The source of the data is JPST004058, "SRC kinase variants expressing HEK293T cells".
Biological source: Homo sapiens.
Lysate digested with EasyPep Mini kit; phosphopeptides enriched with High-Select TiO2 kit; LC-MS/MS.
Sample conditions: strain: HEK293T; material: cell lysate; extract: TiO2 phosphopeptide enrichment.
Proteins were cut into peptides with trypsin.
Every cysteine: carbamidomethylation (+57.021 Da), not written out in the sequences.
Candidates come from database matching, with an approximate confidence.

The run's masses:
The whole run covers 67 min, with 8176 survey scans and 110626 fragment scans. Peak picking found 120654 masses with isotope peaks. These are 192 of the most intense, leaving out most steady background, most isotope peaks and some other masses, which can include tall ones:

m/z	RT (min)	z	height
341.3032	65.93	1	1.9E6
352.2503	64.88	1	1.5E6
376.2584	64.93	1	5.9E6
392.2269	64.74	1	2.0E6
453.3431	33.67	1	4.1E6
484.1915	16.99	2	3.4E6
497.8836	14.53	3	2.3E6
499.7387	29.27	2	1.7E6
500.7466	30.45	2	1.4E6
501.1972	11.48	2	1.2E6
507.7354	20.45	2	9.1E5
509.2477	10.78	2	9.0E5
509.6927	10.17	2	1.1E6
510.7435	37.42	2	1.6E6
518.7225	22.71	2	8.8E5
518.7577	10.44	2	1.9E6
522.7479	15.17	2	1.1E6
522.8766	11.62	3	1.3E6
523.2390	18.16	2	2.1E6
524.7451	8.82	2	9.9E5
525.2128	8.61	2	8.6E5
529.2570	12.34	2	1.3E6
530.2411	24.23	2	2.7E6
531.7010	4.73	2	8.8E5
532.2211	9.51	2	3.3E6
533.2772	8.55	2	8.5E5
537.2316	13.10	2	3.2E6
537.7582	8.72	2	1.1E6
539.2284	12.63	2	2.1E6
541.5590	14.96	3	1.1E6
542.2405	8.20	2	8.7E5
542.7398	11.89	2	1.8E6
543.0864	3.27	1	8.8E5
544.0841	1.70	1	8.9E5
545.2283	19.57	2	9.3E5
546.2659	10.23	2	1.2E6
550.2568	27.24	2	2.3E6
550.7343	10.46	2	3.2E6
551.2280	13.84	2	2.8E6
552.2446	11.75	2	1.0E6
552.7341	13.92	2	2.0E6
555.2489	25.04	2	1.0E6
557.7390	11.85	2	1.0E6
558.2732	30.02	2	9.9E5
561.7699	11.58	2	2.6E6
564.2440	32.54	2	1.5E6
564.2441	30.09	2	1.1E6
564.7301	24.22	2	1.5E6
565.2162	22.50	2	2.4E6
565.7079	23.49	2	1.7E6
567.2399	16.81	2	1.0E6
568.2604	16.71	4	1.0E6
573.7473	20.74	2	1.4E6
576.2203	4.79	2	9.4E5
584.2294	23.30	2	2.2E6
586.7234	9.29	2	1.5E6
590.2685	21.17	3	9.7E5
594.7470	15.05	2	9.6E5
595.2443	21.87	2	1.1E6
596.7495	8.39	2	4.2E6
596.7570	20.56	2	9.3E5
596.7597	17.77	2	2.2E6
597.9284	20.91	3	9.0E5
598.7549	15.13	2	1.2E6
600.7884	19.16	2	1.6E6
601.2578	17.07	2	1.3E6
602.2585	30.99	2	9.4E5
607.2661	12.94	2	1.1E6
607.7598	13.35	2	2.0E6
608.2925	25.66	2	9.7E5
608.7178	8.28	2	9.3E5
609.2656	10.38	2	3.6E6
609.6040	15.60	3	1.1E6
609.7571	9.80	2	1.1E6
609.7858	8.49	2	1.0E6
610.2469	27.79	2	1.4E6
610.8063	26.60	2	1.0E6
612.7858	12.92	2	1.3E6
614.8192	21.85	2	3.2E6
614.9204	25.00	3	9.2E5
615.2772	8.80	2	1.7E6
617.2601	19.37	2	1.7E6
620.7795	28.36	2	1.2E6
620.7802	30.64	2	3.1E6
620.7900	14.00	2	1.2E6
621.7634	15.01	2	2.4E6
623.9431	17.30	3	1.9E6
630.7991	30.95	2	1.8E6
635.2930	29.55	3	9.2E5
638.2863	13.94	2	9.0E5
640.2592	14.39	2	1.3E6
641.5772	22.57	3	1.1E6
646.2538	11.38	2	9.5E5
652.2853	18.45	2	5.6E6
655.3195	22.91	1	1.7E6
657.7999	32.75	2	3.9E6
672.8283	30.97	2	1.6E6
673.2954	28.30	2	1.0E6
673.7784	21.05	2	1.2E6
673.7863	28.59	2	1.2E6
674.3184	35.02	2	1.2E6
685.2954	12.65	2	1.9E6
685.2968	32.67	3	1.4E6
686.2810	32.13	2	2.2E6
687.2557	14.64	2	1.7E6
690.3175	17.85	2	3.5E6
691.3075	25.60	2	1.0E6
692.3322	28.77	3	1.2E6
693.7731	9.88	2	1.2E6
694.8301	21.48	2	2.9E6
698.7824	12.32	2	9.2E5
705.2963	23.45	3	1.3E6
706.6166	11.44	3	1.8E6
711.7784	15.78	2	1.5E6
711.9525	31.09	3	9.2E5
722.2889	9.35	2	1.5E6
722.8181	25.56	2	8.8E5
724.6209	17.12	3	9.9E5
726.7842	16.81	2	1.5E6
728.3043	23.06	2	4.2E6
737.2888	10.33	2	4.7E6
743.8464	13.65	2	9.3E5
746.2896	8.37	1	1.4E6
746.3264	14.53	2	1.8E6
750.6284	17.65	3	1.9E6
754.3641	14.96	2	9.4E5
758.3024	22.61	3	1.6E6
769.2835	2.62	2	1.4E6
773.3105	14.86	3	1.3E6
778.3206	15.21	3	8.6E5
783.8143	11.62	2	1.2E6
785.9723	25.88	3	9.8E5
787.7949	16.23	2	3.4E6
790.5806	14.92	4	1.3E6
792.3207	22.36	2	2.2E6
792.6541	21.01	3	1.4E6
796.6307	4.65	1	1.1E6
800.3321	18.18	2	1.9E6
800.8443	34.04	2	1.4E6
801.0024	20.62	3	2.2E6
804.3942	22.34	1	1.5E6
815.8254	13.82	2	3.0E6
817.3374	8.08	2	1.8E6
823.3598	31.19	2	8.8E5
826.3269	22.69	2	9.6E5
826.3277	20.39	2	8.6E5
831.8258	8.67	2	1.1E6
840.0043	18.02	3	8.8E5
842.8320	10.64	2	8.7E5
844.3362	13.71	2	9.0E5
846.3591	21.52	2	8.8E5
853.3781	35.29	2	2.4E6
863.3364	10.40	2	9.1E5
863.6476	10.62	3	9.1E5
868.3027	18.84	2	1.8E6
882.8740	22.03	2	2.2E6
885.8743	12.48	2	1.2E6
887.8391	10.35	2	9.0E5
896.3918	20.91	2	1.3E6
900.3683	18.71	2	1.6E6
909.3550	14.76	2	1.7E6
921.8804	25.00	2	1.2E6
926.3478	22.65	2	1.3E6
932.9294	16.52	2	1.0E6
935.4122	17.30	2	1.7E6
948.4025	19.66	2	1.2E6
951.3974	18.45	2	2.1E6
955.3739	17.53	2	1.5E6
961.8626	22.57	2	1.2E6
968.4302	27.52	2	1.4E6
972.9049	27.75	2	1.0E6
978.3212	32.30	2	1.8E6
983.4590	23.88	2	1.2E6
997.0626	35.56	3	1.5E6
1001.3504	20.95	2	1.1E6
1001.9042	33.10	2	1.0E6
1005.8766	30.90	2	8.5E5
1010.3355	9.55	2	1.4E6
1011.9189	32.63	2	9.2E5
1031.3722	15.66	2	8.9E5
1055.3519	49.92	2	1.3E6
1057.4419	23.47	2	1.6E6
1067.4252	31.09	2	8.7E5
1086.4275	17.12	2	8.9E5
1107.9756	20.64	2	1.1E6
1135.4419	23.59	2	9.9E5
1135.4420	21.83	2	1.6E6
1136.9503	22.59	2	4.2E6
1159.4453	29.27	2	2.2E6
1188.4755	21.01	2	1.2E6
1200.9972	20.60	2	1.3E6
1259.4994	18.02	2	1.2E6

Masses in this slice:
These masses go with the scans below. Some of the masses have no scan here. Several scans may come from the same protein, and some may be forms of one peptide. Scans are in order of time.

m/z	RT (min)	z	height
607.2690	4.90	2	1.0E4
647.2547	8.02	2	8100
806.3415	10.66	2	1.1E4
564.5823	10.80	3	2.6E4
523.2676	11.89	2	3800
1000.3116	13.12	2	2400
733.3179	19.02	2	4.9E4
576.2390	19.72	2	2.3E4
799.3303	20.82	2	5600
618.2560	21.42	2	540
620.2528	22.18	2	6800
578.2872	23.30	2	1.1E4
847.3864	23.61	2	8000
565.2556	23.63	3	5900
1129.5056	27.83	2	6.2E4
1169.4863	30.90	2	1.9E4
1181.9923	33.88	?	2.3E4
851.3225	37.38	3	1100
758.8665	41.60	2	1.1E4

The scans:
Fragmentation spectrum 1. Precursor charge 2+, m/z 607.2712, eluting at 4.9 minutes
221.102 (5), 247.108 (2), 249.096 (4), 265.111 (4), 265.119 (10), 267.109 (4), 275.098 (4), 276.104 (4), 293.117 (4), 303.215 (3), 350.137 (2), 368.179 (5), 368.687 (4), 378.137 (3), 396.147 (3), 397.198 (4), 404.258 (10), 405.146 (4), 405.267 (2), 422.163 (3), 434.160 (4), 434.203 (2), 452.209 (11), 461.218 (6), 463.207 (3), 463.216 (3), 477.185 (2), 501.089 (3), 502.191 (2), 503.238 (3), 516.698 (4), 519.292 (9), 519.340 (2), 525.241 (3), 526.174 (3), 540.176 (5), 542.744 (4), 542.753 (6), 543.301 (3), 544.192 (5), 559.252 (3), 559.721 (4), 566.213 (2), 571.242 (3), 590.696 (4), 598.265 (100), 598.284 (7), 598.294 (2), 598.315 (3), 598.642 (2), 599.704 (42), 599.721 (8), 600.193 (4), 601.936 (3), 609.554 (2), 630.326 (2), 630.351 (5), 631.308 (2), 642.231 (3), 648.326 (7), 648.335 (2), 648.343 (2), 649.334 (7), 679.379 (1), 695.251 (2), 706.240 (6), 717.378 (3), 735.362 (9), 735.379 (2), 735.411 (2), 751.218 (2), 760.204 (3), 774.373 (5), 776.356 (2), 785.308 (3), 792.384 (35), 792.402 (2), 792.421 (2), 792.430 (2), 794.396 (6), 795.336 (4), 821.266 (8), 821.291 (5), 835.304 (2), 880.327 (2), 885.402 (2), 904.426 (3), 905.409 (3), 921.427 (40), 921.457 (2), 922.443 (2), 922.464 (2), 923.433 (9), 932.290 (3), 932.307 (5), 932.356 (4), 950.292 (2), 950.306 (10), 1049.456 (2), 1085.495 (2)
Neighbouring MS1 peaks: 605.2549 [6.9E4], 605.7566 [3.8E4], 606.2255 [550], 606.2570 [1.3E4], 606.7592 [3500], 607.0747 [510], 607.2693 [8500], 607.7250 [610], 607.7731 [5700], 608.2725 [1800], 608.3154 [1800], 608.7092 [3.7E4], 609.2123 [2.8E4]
Sequences that fit:
- EYEGSEDTRK 99%
Protein: Angiomotin (AMOT, Q4VCS5)
Peak assignments: 265.119 (a2) | 275.098 (b2-H2O) | 293.117 (b2) | 303.215 (y2) | 350.137 (internal YEG) | 368.179 (y6(2+)) | 404.258 (y3) | 422.163 (b3) | 452.209 (y8-H2O(2+)) | 461.218 (y8(2+)) | 519.292 (y4) | 542.753 (y9(2+)) | 566.213 (b5) | 598.265 (precursor-H2O(2+)) | 630.326 (y5-H2O) | 631.308 (y5-NH3) | 648.335 (y5) | 695.251 (b6) | 735.362 (y6) | 774.373 (y7-H2O) | 792.384 (y7) | 921.427 (y8)

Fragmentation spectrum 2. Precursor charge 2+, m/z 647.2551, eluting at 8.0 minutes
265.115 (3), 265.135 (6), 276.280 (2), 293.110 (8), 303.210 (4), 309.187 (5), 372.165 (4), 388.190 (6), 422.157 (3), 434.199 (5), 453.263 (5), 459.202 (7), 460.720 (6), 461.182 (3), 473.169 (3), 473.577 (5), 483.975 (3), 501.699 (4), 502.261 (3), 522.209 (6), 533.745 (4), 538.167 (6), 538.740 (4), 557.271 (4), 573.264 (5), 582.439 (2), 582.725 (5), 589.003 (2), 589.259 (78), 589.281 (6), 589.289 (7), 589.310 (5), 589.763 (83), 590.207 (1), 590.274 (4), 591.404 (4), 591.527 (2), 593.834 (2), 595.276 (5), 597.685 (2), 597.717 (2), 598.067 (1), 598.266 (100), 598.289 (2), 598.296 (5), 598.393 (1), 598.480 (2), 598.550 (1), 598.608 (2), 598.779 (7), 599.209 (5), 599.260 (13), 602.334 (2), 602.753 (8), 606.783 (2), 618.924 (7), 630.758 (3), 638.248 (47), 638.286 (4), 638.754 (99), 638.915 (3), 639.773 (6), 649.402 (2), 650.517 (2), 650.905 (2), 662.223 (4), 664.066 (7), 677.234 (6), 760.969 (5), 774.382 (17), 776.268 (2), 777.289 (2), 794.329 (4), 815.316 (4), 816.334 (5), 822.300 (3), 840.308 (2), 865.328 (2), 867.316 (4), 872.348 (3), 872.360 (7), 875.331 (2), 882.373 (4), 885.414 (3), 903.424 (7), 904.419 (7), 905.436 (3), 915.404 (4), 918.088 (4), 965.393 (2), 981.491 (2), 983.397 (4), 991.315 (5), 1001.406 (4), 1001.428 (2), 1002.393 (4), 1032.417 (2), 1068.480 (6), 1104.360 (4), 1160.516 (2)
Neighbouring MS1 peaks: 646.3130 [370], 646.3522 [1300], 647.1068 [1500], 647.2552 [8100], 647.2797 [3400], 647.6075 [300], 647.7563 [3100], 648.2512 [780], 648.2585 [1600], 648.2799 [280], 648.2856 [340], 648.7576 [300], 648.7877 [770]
Relative to scan 1, the neutral mass is about 79.97 Da heavier. Shared peaks include scan 1's b2, b3 and y2. Moved by the same mass, divided by the ion's charge: scan 1's y4 to 599.260, y6 to 815.316, y7 to 872.348, y8 to 1001.406, y9(2+) to 582.725.
Sequences that fit:
- EYEGSEDT[Phospho]RK 80%
- EYEGS[Phospho]EDTRK 20%
Same sequence; the site is what is uncertain.
Protein: Angiomotin (AMOT, Q4VCS5)
Peak assignments for the leading candidate: 265.115 (a2) | 293.110 (b2) | 303.210 (y2) | 422.157 (b3) | 533.745 (y9-H3PO4(2+)) | 582.725 (y9(2+)) | 598.266 (precursor-H3PO4(2+)) | 599.260 (y4) | 638.248 (precursor-H2O(2+)) | 677.234 (b6-H2O) | 774.382 (y7-H3PO4) | 815.316 (y6) | 872.348 (y7) | 903.424 (y8-H3PO4) | 983.397 (y8-H2O) | 1001.406 (y8)

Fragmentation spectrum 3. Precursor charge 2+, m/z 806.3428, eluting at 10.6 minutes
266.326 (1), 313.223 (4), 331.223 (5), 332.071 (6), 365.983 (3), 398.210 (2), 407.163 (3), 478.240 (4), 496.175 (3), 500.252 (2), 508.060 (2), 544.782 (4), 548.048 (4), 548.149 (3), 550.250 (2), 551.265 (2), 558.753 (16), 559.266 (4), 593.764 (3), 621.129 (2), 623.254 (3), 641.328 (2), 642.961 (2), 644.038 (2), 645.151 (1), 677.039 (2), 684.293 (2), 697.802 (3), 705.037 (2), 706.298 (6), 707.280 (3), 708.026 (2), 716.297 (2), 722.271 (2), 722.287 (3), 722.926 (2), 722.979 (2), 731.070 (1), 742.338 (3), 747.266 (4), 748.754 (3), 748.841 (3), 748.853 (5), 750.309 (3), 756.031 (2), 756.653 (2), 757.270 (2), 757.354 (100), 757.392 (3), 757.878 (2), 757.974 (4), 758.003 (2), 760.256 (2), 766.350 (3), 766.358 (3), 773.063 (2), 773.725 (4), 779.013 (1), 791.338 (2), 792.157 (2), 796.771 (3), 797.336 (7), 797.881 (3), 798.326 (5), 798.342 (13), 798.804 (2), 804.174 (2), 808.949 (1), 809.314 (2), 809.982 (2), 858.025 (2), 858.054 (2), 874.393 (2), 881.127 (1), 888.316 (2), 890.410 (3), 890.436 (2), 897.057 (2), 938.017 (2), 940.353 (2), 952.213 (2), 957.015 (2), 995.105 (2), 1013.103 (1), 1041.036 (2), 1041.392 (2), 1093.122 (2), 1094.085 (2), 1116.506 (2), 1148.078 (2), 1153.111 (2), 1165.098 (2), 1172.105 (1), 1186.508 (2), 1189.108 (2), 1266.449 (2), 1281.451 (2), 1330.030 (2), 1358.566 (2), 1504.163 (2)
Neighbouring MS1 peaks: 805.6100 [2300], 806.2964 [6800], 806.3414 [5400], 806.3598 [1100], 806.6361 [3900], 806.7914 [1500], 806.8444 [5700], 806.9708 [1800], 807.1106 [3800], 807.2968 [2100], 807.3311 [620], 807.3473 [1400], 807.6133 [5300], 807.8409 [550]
Sequences that fit: unknown

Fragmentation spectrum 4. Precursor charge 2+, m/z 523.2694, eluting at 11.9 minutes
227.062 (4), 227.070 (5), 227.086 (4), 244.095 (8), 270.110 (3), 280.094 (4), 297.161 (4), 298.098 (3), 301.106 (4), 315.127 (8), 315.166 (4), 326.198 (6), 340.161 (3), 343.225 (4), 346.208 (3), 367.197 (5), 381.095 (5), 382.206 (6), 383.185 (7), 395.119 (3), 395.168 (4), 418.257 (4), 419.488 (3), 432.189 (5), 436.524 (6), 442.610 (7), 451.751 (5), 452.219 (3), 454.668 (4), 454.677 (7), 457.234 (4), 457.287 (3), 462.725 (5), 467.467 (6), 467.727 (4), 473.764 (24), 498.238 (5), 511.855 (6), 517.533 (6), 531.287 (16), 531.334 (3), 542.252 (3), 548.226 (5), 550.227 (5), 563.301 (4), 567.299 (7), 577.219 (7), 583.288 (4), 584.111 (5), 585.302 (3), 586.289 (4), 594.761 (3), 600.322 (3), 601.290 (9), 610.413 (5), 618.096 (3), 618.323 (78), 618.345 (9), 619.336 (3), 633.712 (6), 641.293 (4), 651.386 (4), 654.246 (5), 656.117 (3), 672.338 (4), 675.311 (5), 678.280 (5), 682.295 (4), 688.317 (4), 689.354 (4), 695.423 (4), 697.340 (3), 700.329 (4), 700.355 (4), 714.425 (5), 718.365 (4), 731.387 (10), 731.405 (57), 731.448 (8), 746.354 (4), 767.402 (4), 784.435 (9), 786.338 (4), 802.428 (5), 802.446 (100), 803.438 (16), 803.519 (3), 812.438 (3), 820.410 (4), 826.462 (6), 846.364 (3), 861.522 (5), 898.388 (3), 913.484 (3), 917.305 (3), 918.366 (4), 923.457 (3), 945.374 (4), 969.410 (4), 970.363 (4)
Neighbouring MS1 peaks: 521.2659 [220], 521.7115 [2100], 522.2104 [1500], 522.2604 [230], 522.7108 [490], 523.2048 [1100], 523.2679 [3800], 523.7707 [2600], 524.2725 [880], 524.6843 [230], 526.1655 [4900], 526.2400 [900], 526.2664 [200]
Sequences that fit:
- DQALSNAQAK 99%
Protein: Angiomotin (AMOT, Q4VCS5)
Peak assignments: 227.070 (b2-NH3) | 244.095 (b2) | 298.098 (b3-NH3) | 315.127 (b3) | 315.166 (internal LSN) | 346.208 (y3) | 457.234 (y9-NH3(2+)) | 531.287 (y5) | 600.322 (y6-H2O) | 601.290 (y6-NH3) | 618.323 (y6) | 700.329 (b7) | 731.405 (y7) | 784.435 (y8-H2O) | 802.446 (y8) | 913.484 (y9-NH3)

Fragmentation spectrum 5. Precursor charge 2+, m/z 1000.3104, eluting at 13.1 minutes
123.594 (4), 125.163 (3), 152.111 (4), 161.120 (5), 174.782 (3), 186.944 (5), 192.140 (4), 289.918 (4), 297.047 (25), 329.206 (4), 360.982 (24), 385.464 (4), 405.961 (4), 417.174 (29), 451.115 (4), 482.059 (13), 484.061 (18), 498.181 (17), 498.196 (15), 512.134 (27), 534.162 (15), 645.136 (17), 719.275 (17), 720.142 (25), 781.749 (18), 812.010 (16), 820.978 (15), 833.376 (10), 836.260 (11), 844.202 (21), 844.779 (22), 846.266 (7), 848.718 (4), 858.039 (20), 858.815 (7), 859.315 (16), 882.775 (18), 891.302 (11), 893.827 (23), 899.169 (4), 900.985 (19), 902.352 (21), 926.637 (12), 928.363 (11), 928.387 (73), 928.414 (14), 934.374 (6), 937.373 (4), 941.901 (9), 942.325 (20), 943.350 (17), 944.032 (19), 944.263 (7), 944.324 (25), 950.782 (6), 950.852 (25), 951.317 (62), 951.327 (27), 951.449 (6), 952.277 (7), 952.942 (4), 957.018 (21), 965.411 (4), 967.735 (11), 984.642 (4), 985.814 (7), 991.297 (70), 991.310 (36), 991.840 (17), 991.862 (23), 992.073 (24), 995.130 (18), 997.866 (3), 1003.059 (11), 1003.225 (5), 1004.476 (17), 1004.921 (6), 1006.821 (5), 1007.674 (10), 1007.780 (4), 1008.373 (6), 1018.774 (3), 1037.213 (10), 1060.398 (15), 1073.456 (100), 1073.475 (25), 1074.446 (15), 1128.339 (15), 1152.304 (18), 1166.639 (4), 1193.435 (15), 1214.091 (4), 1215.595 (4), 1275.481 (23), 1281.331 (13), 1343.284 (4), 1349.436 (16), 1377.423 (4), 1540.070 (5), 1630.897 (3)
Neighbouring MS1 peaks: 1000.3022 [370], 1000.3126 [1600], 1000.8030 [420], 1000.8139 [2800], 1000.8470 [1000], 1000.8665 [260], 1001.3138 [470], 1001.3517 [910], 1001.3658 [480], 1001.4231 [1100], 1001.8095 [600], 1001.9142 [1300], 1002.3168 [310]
Sequences that fit:
- EDAEHHPDEDVDES[Phospho]ES[Phospho] 90%
Protein: Crooked neck-like protein 1 (CRNKL1, Q9BZJ0)
Peak assignments: 297.047 (y2-H2O) | 482.059 (y3) | 719.275 (b6) | 858.815 (b15-H3PO4(2+)) | 951.317 (precursor-H3PO4(2+)) | 991.310 (precursor-H2O(2+)) | 1060.398 (b9) | 1281.331 (y10)

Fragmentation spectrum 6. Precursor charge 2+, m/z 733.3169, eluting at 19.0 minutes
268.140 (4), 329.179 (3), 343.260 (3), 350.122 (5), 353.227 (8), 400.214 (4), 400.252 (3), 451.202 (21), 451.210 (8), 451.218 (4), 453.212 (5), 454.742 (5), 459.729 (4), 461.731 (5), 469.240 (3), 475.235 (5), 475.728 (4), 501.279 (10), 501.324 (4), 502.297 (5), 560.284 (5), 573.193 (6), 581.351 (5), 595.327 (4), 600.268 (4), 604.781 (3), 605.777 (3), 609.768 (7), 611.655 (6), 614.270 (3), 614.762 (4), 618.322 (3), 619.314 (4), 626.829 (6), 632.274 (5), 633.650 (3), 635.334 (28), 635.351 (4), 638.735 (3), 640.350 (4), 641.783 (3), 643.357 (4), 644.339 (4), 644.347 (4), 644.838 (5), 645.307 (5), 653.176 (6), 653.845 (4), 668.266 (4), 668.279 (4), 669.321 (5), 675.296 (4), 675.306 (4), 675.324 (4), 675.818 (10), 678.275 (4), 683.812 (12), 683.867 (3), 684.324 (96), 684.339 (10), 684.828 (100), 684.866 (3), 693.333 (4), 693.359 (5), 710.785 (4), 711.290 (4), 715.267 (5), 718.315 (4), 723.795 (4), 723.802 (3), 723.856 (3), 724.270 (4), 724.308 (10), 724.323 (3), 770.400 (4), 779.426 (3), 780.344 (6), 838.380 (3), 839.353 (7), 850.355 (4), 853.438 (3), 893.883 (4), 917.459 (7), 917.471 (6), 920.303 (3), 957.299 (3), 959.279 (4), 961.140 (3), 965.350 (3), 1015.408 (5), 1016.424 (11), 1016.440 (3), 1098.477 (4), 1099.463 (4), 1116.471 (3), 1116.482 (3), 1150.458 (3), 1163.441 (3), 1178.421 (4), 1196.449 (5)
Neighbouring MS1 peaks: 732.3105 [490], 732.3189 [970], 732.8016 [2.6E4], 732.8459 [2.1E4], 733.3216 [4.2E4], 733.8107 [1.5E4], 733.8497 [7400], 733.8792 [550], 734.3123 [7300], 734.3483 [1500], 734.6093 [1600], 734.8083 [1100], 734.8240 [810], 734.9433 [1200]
Sequences that fit:
- IRT[Phospho]PSYS[Phospho]PTQR 50%
- IRT[Phospho]PS[Phospho]YSPTQR 25%
- IRT[Phospho]PSY[Phospho]SPTQR 15%
- IRTPSY[Phospho]S[Phospho]PTQR 10%
Same sequence; the site is what is uncertain.
Protein: Histone-lysine N-methyltransferase 2A (KMT2A, Q03164)
Peak assignments for the leading candidate: 353.227 (b3-H3PO4) | 451.210 (b3) | 501.279 (y4) | 668.266 (y10-NH3(2+)) | 668.279 (y5) | 684.324 (precursor-H3PO4(2+)) | 684.828 (precursor-H3PO4(2+) 13C) | 724.308 (precursor-H2O(2+)) | 780.344 (b6-H2O) | 917.459 (y8-H3PO4) | 965.350 (b7) | 1015.408 (y8) | 1098.477 (y9-H3PO4) | 1163.441 (b9) | 1178.421 (y9-H2O) | 1196.449 (y9)

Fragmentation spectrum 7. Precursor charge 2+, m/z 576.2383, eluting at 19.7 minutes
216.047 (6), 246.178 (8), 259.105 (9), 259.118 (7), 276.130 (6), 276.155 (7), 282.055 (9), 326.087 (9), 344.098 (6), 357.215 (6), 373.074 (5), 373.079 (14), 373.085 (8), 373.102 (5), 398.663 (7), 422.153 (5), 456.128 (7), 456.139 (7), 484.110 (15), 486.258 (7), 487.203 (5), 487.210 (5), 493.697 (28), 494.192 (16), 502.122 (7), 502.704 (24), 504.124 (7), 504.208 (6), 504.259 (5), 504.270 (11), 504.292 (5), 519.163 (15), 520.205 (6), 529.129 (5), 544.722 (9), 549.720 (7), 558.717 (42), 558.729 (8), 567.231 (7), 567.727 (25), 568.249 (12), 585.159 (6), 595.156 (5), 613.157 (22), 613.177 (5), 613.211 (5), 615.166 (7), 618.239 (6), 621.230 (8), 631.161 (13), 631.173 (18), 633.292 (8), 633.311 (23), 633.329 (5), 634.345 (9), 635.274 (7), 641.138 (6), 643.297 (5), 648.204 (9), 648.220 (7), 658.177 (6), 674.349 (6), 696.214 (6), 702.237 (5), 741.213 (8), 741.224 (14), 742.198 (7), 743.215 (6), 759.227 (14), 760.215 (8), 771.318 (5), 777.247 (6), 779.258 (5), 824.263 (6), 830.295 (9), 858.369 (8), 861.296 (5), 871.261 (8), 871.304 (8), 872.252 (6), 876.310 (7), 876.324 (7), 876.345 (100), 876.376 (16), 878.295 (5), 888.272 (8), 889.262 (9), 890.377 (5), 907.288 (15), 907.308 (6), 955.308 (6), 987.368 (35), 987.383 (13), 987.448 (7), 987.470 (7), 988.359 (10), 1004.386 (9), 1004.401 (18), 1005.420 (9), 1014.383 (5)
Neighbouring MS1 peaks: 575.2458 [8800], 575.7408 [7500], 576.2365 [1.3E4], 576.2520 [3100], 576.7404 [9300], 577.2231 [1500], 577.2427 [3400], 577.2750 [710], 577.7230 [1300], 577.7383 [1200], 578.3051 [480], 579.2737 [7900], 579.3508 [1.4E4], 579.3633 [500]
Sequences that fit:
- FQY[Phospho]EEEVK 99%
Protein: Crooked neck-like protein 1 (CRNKL1, Q9BZJ0)
Peak assignments: 246.178 (y2) | 259.105 (b2-NH3) | 276.130 (b2) | 357.215 (y3-H2O) | 484.110 (internal Y[Phospho]EE-H2O) | 486.258 (y4-H2O) | 487.203 (internal EEEV) | 493.697 (y7-H2O(2+)) | 494.192 (y7-NH3(2+)) | 502.122 (internal Y[Phospho]EE) | 502.704 (y7(2+)) | 504.270 (y4) | 519.163 (b3) | 567.231 (precursor-H2O(2+)) | 567.727 (precursor-NH3(2+)) | 631.161 (internal Y[Phospho]EEE) | 631.173 (b4-NH3) | 633.311 (y5) | 648.204 (b4) | 759.227 (b5-H2O) | 760.215 (b5-NH3) | 777.247 (b5) | 876.345 (y6) | 888.272 (b6-H2O) | 889.262 (b6-NH3) | 987.368 (b7-H2O) | 1004.401 (y7)

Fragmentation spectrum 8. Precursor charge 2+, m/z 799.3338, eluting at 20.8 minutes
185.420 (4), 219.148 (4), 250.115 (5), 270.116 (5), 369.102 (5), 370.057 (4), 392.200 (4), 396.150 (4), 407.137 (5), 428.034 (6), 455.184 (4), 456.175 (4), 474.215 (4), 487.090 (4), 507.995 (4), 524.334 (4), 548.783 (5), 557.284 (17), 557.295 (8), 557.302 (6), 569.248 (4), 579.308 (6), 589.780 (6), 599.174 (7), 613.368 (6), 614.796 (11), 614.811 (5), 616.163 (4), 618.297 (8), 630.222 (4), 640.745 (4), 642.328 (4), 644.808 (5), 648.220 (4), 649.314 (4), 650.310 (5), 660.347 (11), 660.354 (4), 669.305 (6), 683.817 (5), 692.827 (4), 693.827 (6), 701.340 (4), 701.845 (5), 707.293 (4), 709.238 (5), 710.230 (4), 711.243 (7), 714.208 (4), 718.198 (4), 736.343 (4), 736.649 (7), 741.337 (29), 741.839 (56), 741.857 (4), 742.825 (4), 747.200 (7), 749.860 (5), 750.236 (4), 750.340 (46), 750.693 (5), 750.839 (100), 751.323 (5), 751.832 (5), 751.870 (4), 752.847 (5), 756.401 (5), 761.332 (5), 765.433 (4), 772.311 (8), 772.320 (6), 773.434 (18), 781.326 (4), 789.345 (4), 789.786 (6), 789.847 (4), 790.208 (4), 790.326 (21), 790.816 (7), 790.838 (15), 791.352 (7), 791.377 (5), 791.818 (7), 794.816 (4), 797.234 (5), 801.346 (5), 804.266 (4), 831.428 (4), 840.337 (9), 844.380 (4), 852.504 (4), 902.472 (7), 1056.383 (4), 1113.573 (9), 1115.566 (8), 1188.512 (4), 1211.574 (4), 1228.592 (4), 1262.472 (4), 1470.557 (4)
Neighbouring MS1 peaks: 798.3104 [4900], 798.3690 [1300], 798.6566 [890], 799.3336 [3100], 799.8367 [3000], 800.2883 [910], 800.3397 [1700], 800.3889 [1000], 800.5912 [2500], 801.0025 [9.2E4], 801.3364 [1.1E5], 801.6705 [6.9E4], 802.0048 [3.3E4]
Sequences that fit:
- DSS[Phospho]DPNELYVNHK 95%
Protein: DNA-directed RNA polymerases I and III subunit RPAC1 (POLR1C, O15160)
Peak assignments: 456.175 (internal DPNE) | 548.783 (y9-NH3(2+)) | 557.284 (y9(2+)) | 614.796 (y10(2+)) | 649.314 (y11-H3PO4(2+)) | 660.347 (y5) | 692.827 (y12-H3PO4(2+)) | 750.340 (precursor-H3PO4(2+)) | 756.401 (y6-NH3) | 773.434 (y6) | 790.326 (precursor-H2O(2+)) | 790.816 (precursor-NH3(2+)) | 840.337 (b8-H3PO4) | 902.472 (y7) | 1113.573 (y9) | 1211.574 (y10-NH3) | 1228.592 (y10)

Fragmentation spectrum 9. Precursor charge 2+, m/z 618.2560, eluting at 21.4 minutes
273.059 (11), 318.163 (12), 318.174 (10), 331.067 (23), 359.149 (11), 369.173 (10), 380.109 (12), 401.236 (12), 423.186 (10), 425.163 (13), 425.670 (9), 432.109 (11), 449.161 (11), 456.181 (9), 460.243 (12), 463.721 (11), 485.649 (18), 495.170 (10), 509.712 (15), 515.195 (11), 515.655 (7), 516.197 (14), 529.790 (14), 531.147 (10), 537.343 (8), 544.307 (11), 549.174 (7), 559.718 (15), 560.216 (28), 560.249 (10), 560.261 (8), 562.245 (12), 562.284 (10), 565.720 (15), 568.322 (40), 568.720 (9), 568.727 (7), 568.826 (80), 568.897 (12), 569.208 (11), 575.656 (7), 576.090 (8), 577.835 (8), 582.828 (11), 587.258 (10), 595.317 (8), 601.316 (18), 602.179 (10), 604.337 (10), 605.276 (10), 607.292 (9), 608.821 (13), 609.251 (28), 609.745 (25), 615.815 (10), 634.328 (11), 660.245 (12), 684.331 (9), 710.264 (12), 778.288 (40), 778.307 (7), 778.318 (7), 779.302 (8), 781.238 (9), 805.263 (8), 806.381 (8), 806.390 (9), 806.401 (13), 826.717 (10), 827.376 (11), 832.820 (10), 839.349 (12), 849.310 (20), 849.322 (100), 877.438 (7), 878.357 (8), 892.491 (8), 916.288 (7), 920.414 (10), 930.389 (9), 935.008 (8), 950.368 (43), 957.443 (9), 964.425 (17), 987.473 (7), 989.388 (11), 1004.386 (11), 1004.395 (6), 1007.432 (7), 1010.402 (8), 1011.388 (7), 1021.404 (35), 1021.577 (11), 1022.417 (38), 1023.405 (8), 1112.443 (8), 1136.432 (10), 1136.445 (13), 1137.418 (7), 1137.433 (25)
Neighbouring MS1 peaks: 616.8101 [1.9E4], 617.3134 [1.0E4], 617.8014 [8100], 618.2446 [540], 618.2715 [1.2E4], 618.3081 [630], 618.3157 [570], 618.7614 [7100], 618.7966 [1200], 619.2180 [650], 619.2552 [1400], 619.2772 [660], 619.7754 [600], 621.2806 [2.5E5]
Sequences that fit:
- VDATADY[Phospho]ICK 99%
Protein: ATP-citrate synthase (ACLY, P53396)
Peak assignments: 369.173 (b4-H2O) | 425.163 (y6(2+)) | 531.147 (internal TADY[Phospho]) | 559.718 (y9-H2O(2+)) | 568.720 (y9(2+)) | 609.251 (precursor-H2O(2+)) | 609.745 (precursor-NH3(2+)) | 778.288 (y5) | 849.322 (y6) | 950.368 (y7) | 1004.386 (y8-NH3) | 1021.404 (y8) | 1136.432 (y9)

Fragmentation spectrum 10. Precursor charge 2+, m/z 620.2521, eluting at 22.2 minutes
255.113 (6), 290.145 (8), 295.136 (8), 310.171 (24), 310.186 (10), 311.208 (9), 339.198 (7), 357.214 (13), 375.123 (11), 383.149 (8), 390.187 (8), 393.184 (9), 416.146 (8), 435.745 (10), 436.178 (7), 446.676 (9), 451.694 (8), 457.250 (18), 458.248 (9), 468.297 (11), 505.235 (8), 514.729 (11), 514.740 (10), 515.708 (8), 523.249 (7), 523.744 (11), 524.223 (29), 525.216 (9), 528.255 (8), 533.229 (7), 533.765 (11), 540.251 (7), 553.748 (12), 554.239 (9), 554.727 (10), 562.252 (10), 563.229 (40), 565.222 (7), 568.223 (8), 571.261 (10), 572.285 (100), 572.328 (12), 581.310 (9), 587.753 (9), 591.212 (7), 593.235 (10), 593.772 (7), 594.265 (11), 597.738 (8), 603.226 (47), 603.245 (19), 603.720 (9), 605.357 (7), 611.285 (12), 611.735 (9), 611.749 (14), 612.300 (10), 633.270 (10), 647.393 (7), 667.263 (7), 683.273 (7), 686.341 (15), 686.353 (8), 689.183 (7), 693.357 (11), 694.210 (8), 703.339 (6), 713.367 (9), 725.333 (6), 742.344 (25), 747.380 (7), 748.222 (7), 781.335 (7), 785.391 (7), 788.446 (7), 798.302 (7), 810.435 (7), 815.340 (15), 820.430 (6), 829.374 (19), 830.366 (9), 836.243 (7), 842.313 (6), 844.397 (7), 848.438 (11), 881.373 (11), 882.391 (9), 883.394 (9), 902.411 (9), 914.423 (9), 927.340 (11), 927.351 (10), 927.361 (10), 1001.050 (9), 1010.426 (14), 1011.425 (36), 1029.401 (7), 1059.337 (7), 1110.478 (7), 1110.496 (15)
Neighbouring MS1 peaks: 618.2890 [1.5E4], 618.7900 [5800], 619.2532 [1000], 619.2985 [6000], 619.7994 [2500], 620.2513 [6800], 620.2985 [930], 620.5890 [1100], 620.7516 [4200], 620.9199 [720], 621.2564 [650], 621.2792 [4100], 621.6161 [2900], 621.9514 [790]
Sequences that fit:
- NPTSS[Phospho]SEFYK 35%
- NPTSSS[Phospho]EFYK 35%
- NPTS[Phospho]SSEFYK 15%
Same sequence; the site is what is uncertain.
Protein: Angiomotin (AMOT, Q4VCS5)
Peak assignments for the leading candidate: 295.136 (b3-H2O) | 310.171 (y2) | 383.149 (b4-NH3) | 457.250 (y3) | 563.229 (y9(2+)) | 571.261 (precursor-H3PO4(2+)) | 611.735 (precursor-NH3(2+)) | 742.344 (y6-H3PO4) | 829.374 (y7-H3PO4) | 927.351 (y7)

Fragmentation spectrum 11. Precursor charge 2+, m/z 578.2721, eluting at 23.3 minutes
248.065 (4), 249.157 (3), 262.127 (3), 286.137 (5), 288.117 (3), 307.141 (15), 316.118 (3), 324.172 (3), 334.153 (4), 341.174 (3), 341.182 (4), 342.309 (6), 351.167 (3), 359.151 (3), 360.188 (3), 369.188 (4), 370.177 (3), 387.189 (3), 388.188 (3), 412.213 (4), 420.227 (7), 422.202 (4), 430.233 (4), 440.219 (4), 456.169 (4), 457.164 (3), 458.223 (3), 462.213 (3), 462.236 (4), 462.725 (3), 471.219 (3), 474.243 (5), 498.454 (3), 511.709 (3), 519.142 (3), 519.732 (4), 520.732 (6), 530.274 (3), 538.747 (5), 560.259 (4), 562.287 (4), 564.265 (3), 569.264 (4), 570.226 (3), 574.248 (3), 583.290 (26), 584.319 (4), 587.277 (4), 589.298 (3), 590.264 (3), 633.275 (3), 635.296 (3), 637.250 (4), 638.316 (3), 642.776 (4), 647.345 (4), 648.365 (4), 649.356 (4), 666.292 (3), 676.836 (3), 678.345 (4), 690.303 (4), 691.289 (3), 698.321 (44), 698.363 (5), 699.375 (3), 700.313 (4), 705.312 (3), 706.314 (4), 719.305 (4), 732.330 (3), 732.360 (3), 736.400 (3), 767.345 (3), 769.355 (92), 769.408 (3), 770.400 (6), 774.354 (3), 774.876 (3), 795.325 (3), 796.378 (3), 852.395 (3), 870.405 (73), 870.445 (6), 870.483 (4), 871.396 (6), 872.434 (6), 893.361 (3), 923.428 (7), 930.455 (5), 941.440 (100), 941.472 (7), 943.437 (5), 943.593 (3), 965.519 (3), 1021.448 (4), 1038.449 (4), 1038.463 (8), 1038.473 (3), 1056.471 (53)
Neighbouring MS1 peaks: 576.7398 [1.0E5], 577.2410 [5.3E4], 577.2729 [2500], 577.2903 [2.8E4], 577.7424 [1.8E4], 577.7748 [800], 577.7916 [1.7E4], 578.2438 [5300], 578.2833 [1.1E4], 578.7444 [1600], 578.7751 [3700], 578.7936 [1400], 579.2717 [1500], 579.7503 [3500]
Compared with scan 9, the neutral mass is about 79.97 Da lighter. Moved by the same mass: scan 9's y5 to 698.321, y6 to 769.355, y7 to 870.405, y8 to 941.440, y9 to 1056.471.
Sequences that fit:
- VDATADYICK 99%
Protein: ATP-citrate synthase (ACLY, P53396)
Peak assignments: 286.137 (b3) | 288.117 (internal DAT) | 307.141 (y2) | 387.189 (b4) | 420.227 (y3) | 430.233 (a5) | 440.219 (b5-H2O) | 458.223 (b5) | 462.213 (y8-H2O(2+)) | 471.219 (y8(2+)) | 519.732 (y9-H2O(2+)) | 569.264 (precursor-H2O(2+)) | 583.290 (y4) | 698.321 (y5) | 769.355 (y6) | 852.395 (y7-H2O) | 870.405 (y7) | 923.428 (y8-H2O) | 941.440 (y8) | 1038.463 (y9-H2O) | 1056.471 (y9)

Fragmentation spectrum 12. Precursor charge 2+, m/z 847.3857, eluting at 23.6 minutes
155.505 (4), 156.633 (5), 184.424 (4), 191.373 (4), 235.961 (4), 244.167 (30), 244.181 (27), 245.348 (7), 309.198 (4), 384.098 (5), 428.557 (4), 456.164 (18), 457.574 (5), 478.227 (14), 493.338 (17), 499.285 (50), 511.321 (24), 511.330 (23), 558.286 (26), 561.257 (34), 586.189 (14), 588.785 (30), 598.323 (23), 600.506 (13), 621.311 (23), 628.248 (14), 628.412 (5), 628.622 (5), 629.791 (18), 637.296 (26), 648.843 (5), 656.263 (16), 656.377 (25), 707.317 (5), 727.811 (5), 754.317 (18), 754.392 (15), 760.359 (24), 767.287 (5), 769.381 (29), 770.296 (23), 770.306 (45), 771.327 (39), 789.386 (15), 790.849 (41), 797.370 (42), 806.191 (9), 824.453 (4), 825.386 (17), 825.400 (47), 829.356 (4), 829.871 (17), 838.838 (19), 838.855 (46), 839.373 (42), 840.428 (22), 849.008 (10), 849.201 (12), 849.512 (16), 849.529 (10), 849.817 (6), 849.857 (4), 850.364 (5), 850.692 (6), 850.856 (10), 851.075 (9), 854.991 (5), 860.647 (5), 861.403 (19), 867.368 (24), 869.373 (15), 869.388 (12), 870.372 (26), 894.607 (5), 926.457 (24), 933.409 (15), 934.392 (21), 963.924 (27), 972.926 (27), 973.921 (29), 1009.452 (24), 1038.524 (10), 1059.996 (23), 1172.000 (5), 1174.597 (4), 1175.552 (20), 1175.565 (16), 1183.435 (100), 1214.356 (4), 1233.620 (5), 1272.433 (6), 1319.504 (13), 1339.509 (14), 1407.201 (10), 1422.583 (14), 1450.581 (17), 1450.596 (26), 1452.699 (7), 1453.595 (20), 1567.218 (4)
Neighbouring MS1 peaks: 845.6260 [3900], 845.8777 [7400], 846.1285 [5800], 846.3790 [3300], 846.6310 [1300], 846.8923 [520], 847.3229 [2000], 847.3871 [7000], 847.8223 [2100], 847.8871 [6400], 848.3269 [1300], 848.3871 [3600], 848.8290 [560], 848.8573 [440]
Sequences that fit:
- SSEGSAHNVAY[Phospho]PGIPK 90%
Protein: Histone-lysine N-methyltransferase 2A (KMT2A, Q03164)
Peak assignments: 244.167 (y2) | 511.321 (y5) | 656.263 (b7) | 760.359 (y14(2+)) | 770.306 (b8) | 825.386 (y7) | 838.855 (precursor-NH3(2+)) | 869.373 (b9) | 1175.565 (y10) | 1183.435 (b11) | 1319.504 (b13-H2O) | 1450.596 (b14)

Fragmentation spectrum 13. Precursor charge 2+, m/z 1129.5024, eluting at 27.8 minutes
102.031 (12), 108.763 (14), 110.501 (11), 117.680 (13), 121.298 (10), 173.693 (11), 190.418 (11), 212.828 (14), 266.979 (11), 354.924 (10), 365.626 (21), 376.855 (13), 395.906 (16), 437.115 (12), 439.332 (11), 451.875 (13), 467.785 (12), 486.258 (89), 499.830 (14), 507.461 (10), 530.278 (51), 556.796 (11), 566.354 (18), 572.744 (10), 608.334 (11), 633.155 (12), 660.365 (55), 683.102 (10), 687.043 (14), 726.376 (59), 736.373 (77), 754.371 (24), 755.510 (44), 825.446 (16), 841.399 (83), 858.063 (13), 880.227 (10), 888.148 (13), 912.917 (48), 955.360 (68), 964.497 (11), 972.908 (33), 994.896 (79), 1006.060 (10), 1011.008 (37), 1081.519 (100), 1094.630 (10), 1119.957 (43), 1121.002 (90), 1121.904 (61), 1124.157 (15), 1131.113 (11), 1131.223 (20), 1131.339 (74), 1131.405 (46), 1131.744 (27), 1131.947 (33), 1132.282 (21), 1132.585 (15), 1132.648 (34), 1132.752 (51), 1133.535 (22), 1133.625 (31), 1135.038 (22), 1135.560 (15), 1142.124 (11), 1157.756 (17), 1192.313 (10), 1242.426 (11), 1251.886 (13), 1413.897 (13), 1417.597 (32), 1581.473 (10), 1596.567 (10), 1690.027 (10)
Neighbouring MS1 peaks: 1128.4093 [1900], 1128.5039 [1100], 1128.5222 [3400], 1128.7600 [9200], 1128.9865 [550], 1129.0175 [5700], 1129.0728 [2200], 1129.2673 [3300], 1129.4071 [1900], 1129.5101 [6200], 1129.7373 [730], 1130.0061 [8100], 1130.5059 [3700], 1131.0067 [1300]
Sequences that fit:
- DTTVISHSPNTSY[Phospho]DTALEAR 50%
- DTTVISHSPNTS[Phospho]YDTALEAR 10%
Same sequence; the site is what is uncertain.
Protein: Angiomotin (AMOT, Q4VCS5), if the peptide is right
Peak assignments for the leading candidate: 530.278 (b5) | 660.365 (y6) | 726.376 (a7) | 754.371 (b7) | 841.399 (b8) | 1417.597 (y12)

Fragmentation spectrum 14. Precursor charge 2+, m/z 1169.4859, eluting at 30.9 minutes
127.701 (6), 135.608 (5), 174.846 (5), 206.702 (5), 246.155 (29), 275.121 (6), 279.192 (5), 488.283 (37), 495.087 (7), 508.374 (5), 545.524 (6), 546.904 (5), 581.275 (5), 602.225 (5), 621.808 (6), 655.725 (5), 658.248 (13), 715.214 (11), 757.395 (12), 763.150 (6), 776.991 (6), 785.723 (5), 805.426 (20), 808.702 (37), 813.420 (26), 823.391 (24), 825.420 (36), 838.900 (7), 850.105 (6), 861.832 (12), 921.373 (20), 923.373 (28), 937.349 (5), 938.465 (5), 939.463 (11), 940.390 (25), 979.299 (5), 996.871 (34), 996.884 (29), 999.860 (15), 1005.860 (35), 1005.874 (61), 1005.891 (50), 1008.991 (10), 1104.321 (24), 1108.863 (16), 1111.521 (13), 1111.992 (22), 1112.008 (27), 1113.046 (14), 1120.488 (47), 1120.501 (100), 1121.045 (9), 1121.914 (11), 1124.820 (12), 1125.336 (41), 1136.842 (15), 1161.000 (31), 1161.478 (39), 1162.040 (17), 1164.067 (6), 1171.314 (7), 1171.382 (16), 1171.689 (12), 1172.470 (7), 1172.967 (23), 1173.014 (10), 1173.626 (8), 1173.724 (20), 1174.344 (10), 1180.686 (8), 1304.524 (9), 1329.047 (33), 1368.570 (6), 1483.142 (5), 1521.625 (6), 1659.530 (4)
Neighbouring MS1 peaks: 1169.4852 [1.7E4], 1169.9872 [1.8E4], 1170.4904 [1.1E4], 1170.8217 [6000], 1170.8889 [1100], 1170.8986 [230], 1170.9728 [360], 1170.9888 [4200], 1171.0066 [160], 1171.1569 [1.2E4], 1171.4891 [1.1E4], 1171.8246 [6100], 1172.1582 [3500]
Sequences that fit:
- DTTVISHS[Phospho]PNTS[Phospho]YDTALEAR 35%
- DTTVISHS[Phospho]PNTSY[Phospho]DTALEAR 15%
- DTTVISHS[Phospho]PNT[Phospho]SYDTALEAR 10%
- DTT[Phospho]VISHSPNTS[Phospho]YDTALEAR 5%
Same sequence; the site is what is uncertain.
Protein: Angiomotin (AMOT, Q4VCS5), if the peptide is right
Peak assignments for the leading candidate: 246.155 (y2) | 488.283 (y4) | 757.395 (y7-H2O) | 823.391 (b8-H3PO4) | 921.373 (b8) | 938.465 (y8) | 1111.992 (y19(2+)) | 1120.501 (precursor-H3PO4(2+))

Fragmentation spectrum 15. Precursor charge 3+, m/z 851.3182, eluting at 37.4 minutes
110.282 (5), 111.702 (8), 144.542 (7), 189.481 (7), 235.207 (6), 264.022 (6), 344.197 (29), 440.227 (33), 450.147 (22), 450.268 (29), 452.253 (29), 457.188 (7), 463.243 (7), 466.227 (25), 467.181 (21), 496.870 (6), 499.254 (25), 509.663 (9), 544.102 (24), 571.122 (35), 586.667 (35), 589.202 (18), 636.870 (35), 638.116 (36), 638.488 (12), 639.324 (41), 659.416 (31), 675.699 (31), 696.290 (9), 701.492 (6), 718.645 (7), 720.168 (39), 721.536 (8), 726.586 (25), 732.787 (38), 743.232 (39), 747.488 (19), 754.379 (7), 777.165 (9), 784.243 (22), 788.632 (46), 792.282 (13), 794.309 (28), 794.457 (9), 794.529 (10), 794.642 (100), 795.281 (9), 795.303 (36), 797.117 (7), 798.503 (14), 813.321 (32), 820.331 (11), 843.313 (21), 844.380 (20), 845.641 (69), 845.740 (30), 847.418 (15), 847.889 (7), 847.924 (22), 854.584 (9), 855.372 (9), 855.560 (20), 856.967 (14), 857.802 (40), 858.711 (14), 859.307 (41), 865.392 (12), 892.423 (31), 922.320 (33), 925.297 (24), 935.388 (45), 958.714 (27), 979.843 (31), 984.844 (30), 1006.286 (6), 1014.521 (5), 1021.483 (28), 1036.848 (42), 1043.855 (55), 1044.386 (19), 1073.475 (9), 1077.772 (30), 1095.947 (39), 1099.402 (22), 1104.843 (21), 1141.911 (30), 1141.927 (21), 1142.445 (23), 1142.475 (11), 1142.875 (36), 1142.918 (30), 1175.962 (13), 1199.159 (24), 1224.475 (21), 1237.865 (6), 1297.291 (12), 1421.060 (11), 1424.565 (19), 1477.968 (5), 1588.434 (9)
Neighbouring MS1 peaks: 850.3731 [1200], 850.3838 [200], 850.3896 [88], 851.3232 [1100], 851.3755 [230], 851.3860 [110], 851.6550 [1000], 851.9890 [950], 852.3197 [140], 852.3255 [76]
Sequences that fit:
- DGPPVENEMFFCQHCDY[Phospho]GNR 90%
Protein: Zinc finger protein 462 (ZNF462, Q96JM2)
Peak assignments: 466.227 (b5) | 589.202 (y4) | 792.282 (y11(2+)) | 845.641 (precursor-NH3(3+)) | 857.802 (y12(2+)) | 922.320 (y13(2+)) | 1043.855 (y15(2+)) | 1141.927 (y17(2+))

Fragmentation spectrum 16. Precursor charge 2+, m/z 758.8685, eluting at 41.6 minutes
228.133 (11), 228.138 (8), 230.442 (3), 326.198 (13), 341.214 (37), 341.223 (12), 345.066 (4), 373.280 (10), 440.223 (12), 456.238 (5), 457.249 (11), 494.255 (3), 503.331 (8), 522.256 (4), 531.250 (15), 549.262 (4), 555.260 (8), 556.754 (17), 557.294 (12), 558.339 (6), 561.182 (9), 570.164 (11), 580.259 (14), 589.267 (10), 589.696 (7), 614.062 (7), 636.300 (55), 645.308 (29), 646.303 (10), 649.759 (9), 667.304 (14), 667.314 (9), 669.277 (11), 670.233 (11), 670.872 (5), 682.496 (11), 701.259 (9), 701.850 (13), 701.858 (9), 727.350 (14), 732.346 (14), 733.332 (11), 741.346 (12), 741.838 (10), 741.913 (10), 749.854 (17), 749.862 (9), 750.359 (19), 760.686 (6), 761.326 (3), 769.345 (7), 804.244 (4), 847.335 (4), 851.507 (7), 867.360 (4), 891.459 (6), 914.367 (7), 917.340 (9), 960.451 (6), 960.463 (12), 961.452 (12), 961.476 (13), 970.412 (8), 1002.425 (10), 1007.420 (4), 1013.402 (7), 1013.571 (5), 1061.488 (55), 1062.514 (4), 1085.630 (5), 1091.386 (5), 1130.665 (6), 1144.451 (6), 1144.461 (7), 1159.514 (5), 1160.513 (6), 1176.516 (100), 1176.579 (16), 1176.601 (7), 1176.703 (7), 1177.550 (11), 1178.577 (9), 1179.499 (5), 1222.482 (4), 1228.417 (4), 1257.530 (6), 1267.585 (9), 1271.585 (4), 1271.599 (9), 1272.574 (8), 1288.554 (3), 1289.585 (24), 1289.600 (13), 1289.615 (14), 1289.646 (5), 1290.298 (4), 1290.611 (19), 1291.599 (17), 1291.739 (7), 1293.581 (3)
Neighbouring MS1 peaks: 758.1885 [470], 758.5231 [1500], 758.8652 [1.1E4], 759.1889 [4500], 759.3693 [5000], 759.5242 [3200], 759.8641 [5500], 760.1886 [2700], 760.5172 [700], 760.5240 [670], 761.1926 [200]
Sequences that fit:
- NLLDTY[Phospho]NTELLK 99%
Protein: Histone-lysine N-methyltransferase 2A (KMT2A, Q03164)
Peak assignments: 228.133 (b2) | 341.214 (b3) | 373.280 (y3) | 456.238 (b4) | 531.250 (y8(2+)) | 557.294 (b5) | 580.259 (y9-NH3(2+)) | 636.300 (y10-H2O(2+)) | 645.308 (y10(2+)) | 701.850 (y11(2+)) | 749.862 (precursor-H2O(2+)) | 750.359 (precursor-NH3(2+)) | 914.367 (b7) | 960.451 (y7) | 1061.488 (y8) | 1144.451 (b9) | 1159.514 (y9-NH3) | 1160.513 (y9-NH3 13C) | 1176.516 (y9) | 1257.530 (b10) | 1271.599 (y10-H2O) | 1272.574 (y10-NH3) | 1289.600 (y10)

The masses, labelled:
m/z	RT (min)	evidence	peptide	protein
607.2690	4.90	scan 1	EYEGSEDTRK	AMOT
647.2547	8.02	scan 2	EYEGSEDT[Phospho]RK (site uncertain)	AMOT
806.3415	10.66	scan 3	unassigned	-
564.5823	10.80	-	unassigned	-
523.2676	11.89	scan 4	DQALSNAQAK	AMOT
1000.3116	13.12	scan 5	EDAEHHPDEDVDES[Phospho]ES[Phospho]	CRNKL1
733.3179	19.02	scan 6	IRT[Phospho]PSYS[Phospho]PTQR (site uncertain)	KMT2A
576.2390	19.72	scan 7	FQY[Phospho]EEEVK	CRNKL1
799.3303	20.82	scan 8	DSS[Phospho]DPNELYVNHK	POLR1C
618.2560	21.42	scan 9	VDATADY[Phospho]ICK	ACLY
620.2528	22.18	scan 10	NPTSS[Phospho]SEFYK (site uncertain)	AMOT
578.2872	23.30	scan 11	VDATADYICK	ACLY
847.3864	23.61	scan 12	SSEGSAHNVAY[Phospho]PGIPK	KMT2A
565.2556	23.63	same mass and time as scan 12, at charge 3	SSEGSAHNVAY[Phospho]PGIPK	KMT2A
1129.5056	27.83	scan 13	DTTVISHSPNTSY[Phospho]DTALEAR (only a guess)	AMOT, if the peptide is right
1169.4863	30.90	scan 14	DTTVISHS[Phospho]PNTS[Phospho]YDTALEAR (only a guess)	AMOT, if the peptide is right
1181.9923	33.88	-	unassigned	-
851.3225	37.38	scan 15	DGPPVENEMFFCQHCDY[Phospho]GNR	ZNF462
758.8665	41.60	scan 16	NLLDTY[Phospho]NTELLK	KMT2A

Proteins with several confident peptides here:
- Scans 1, 2, 4 and 10: 3 peptides of Angiomotin (AMOT, Q4VCS5). These scans cover residues 210-219, 526-535 and 576-585 of its 1084 residues. Scans 13 and 14 may belong here too.
- Scans 5 and 7: 2 peptides of Crooked neck-like protein 1 (CRNKL1, Q9BZJ0). These scans cover residues 478-485 and 833-848 of its 848 residues.
- Scans 6, 12 and 16: 3 peptides of Histone-lysine N-methyltransferase 2A (KMT2A, Q03164). These scans cover residues 2145-2155, 2315-2330 and 2819-2830 of its 3969 residues.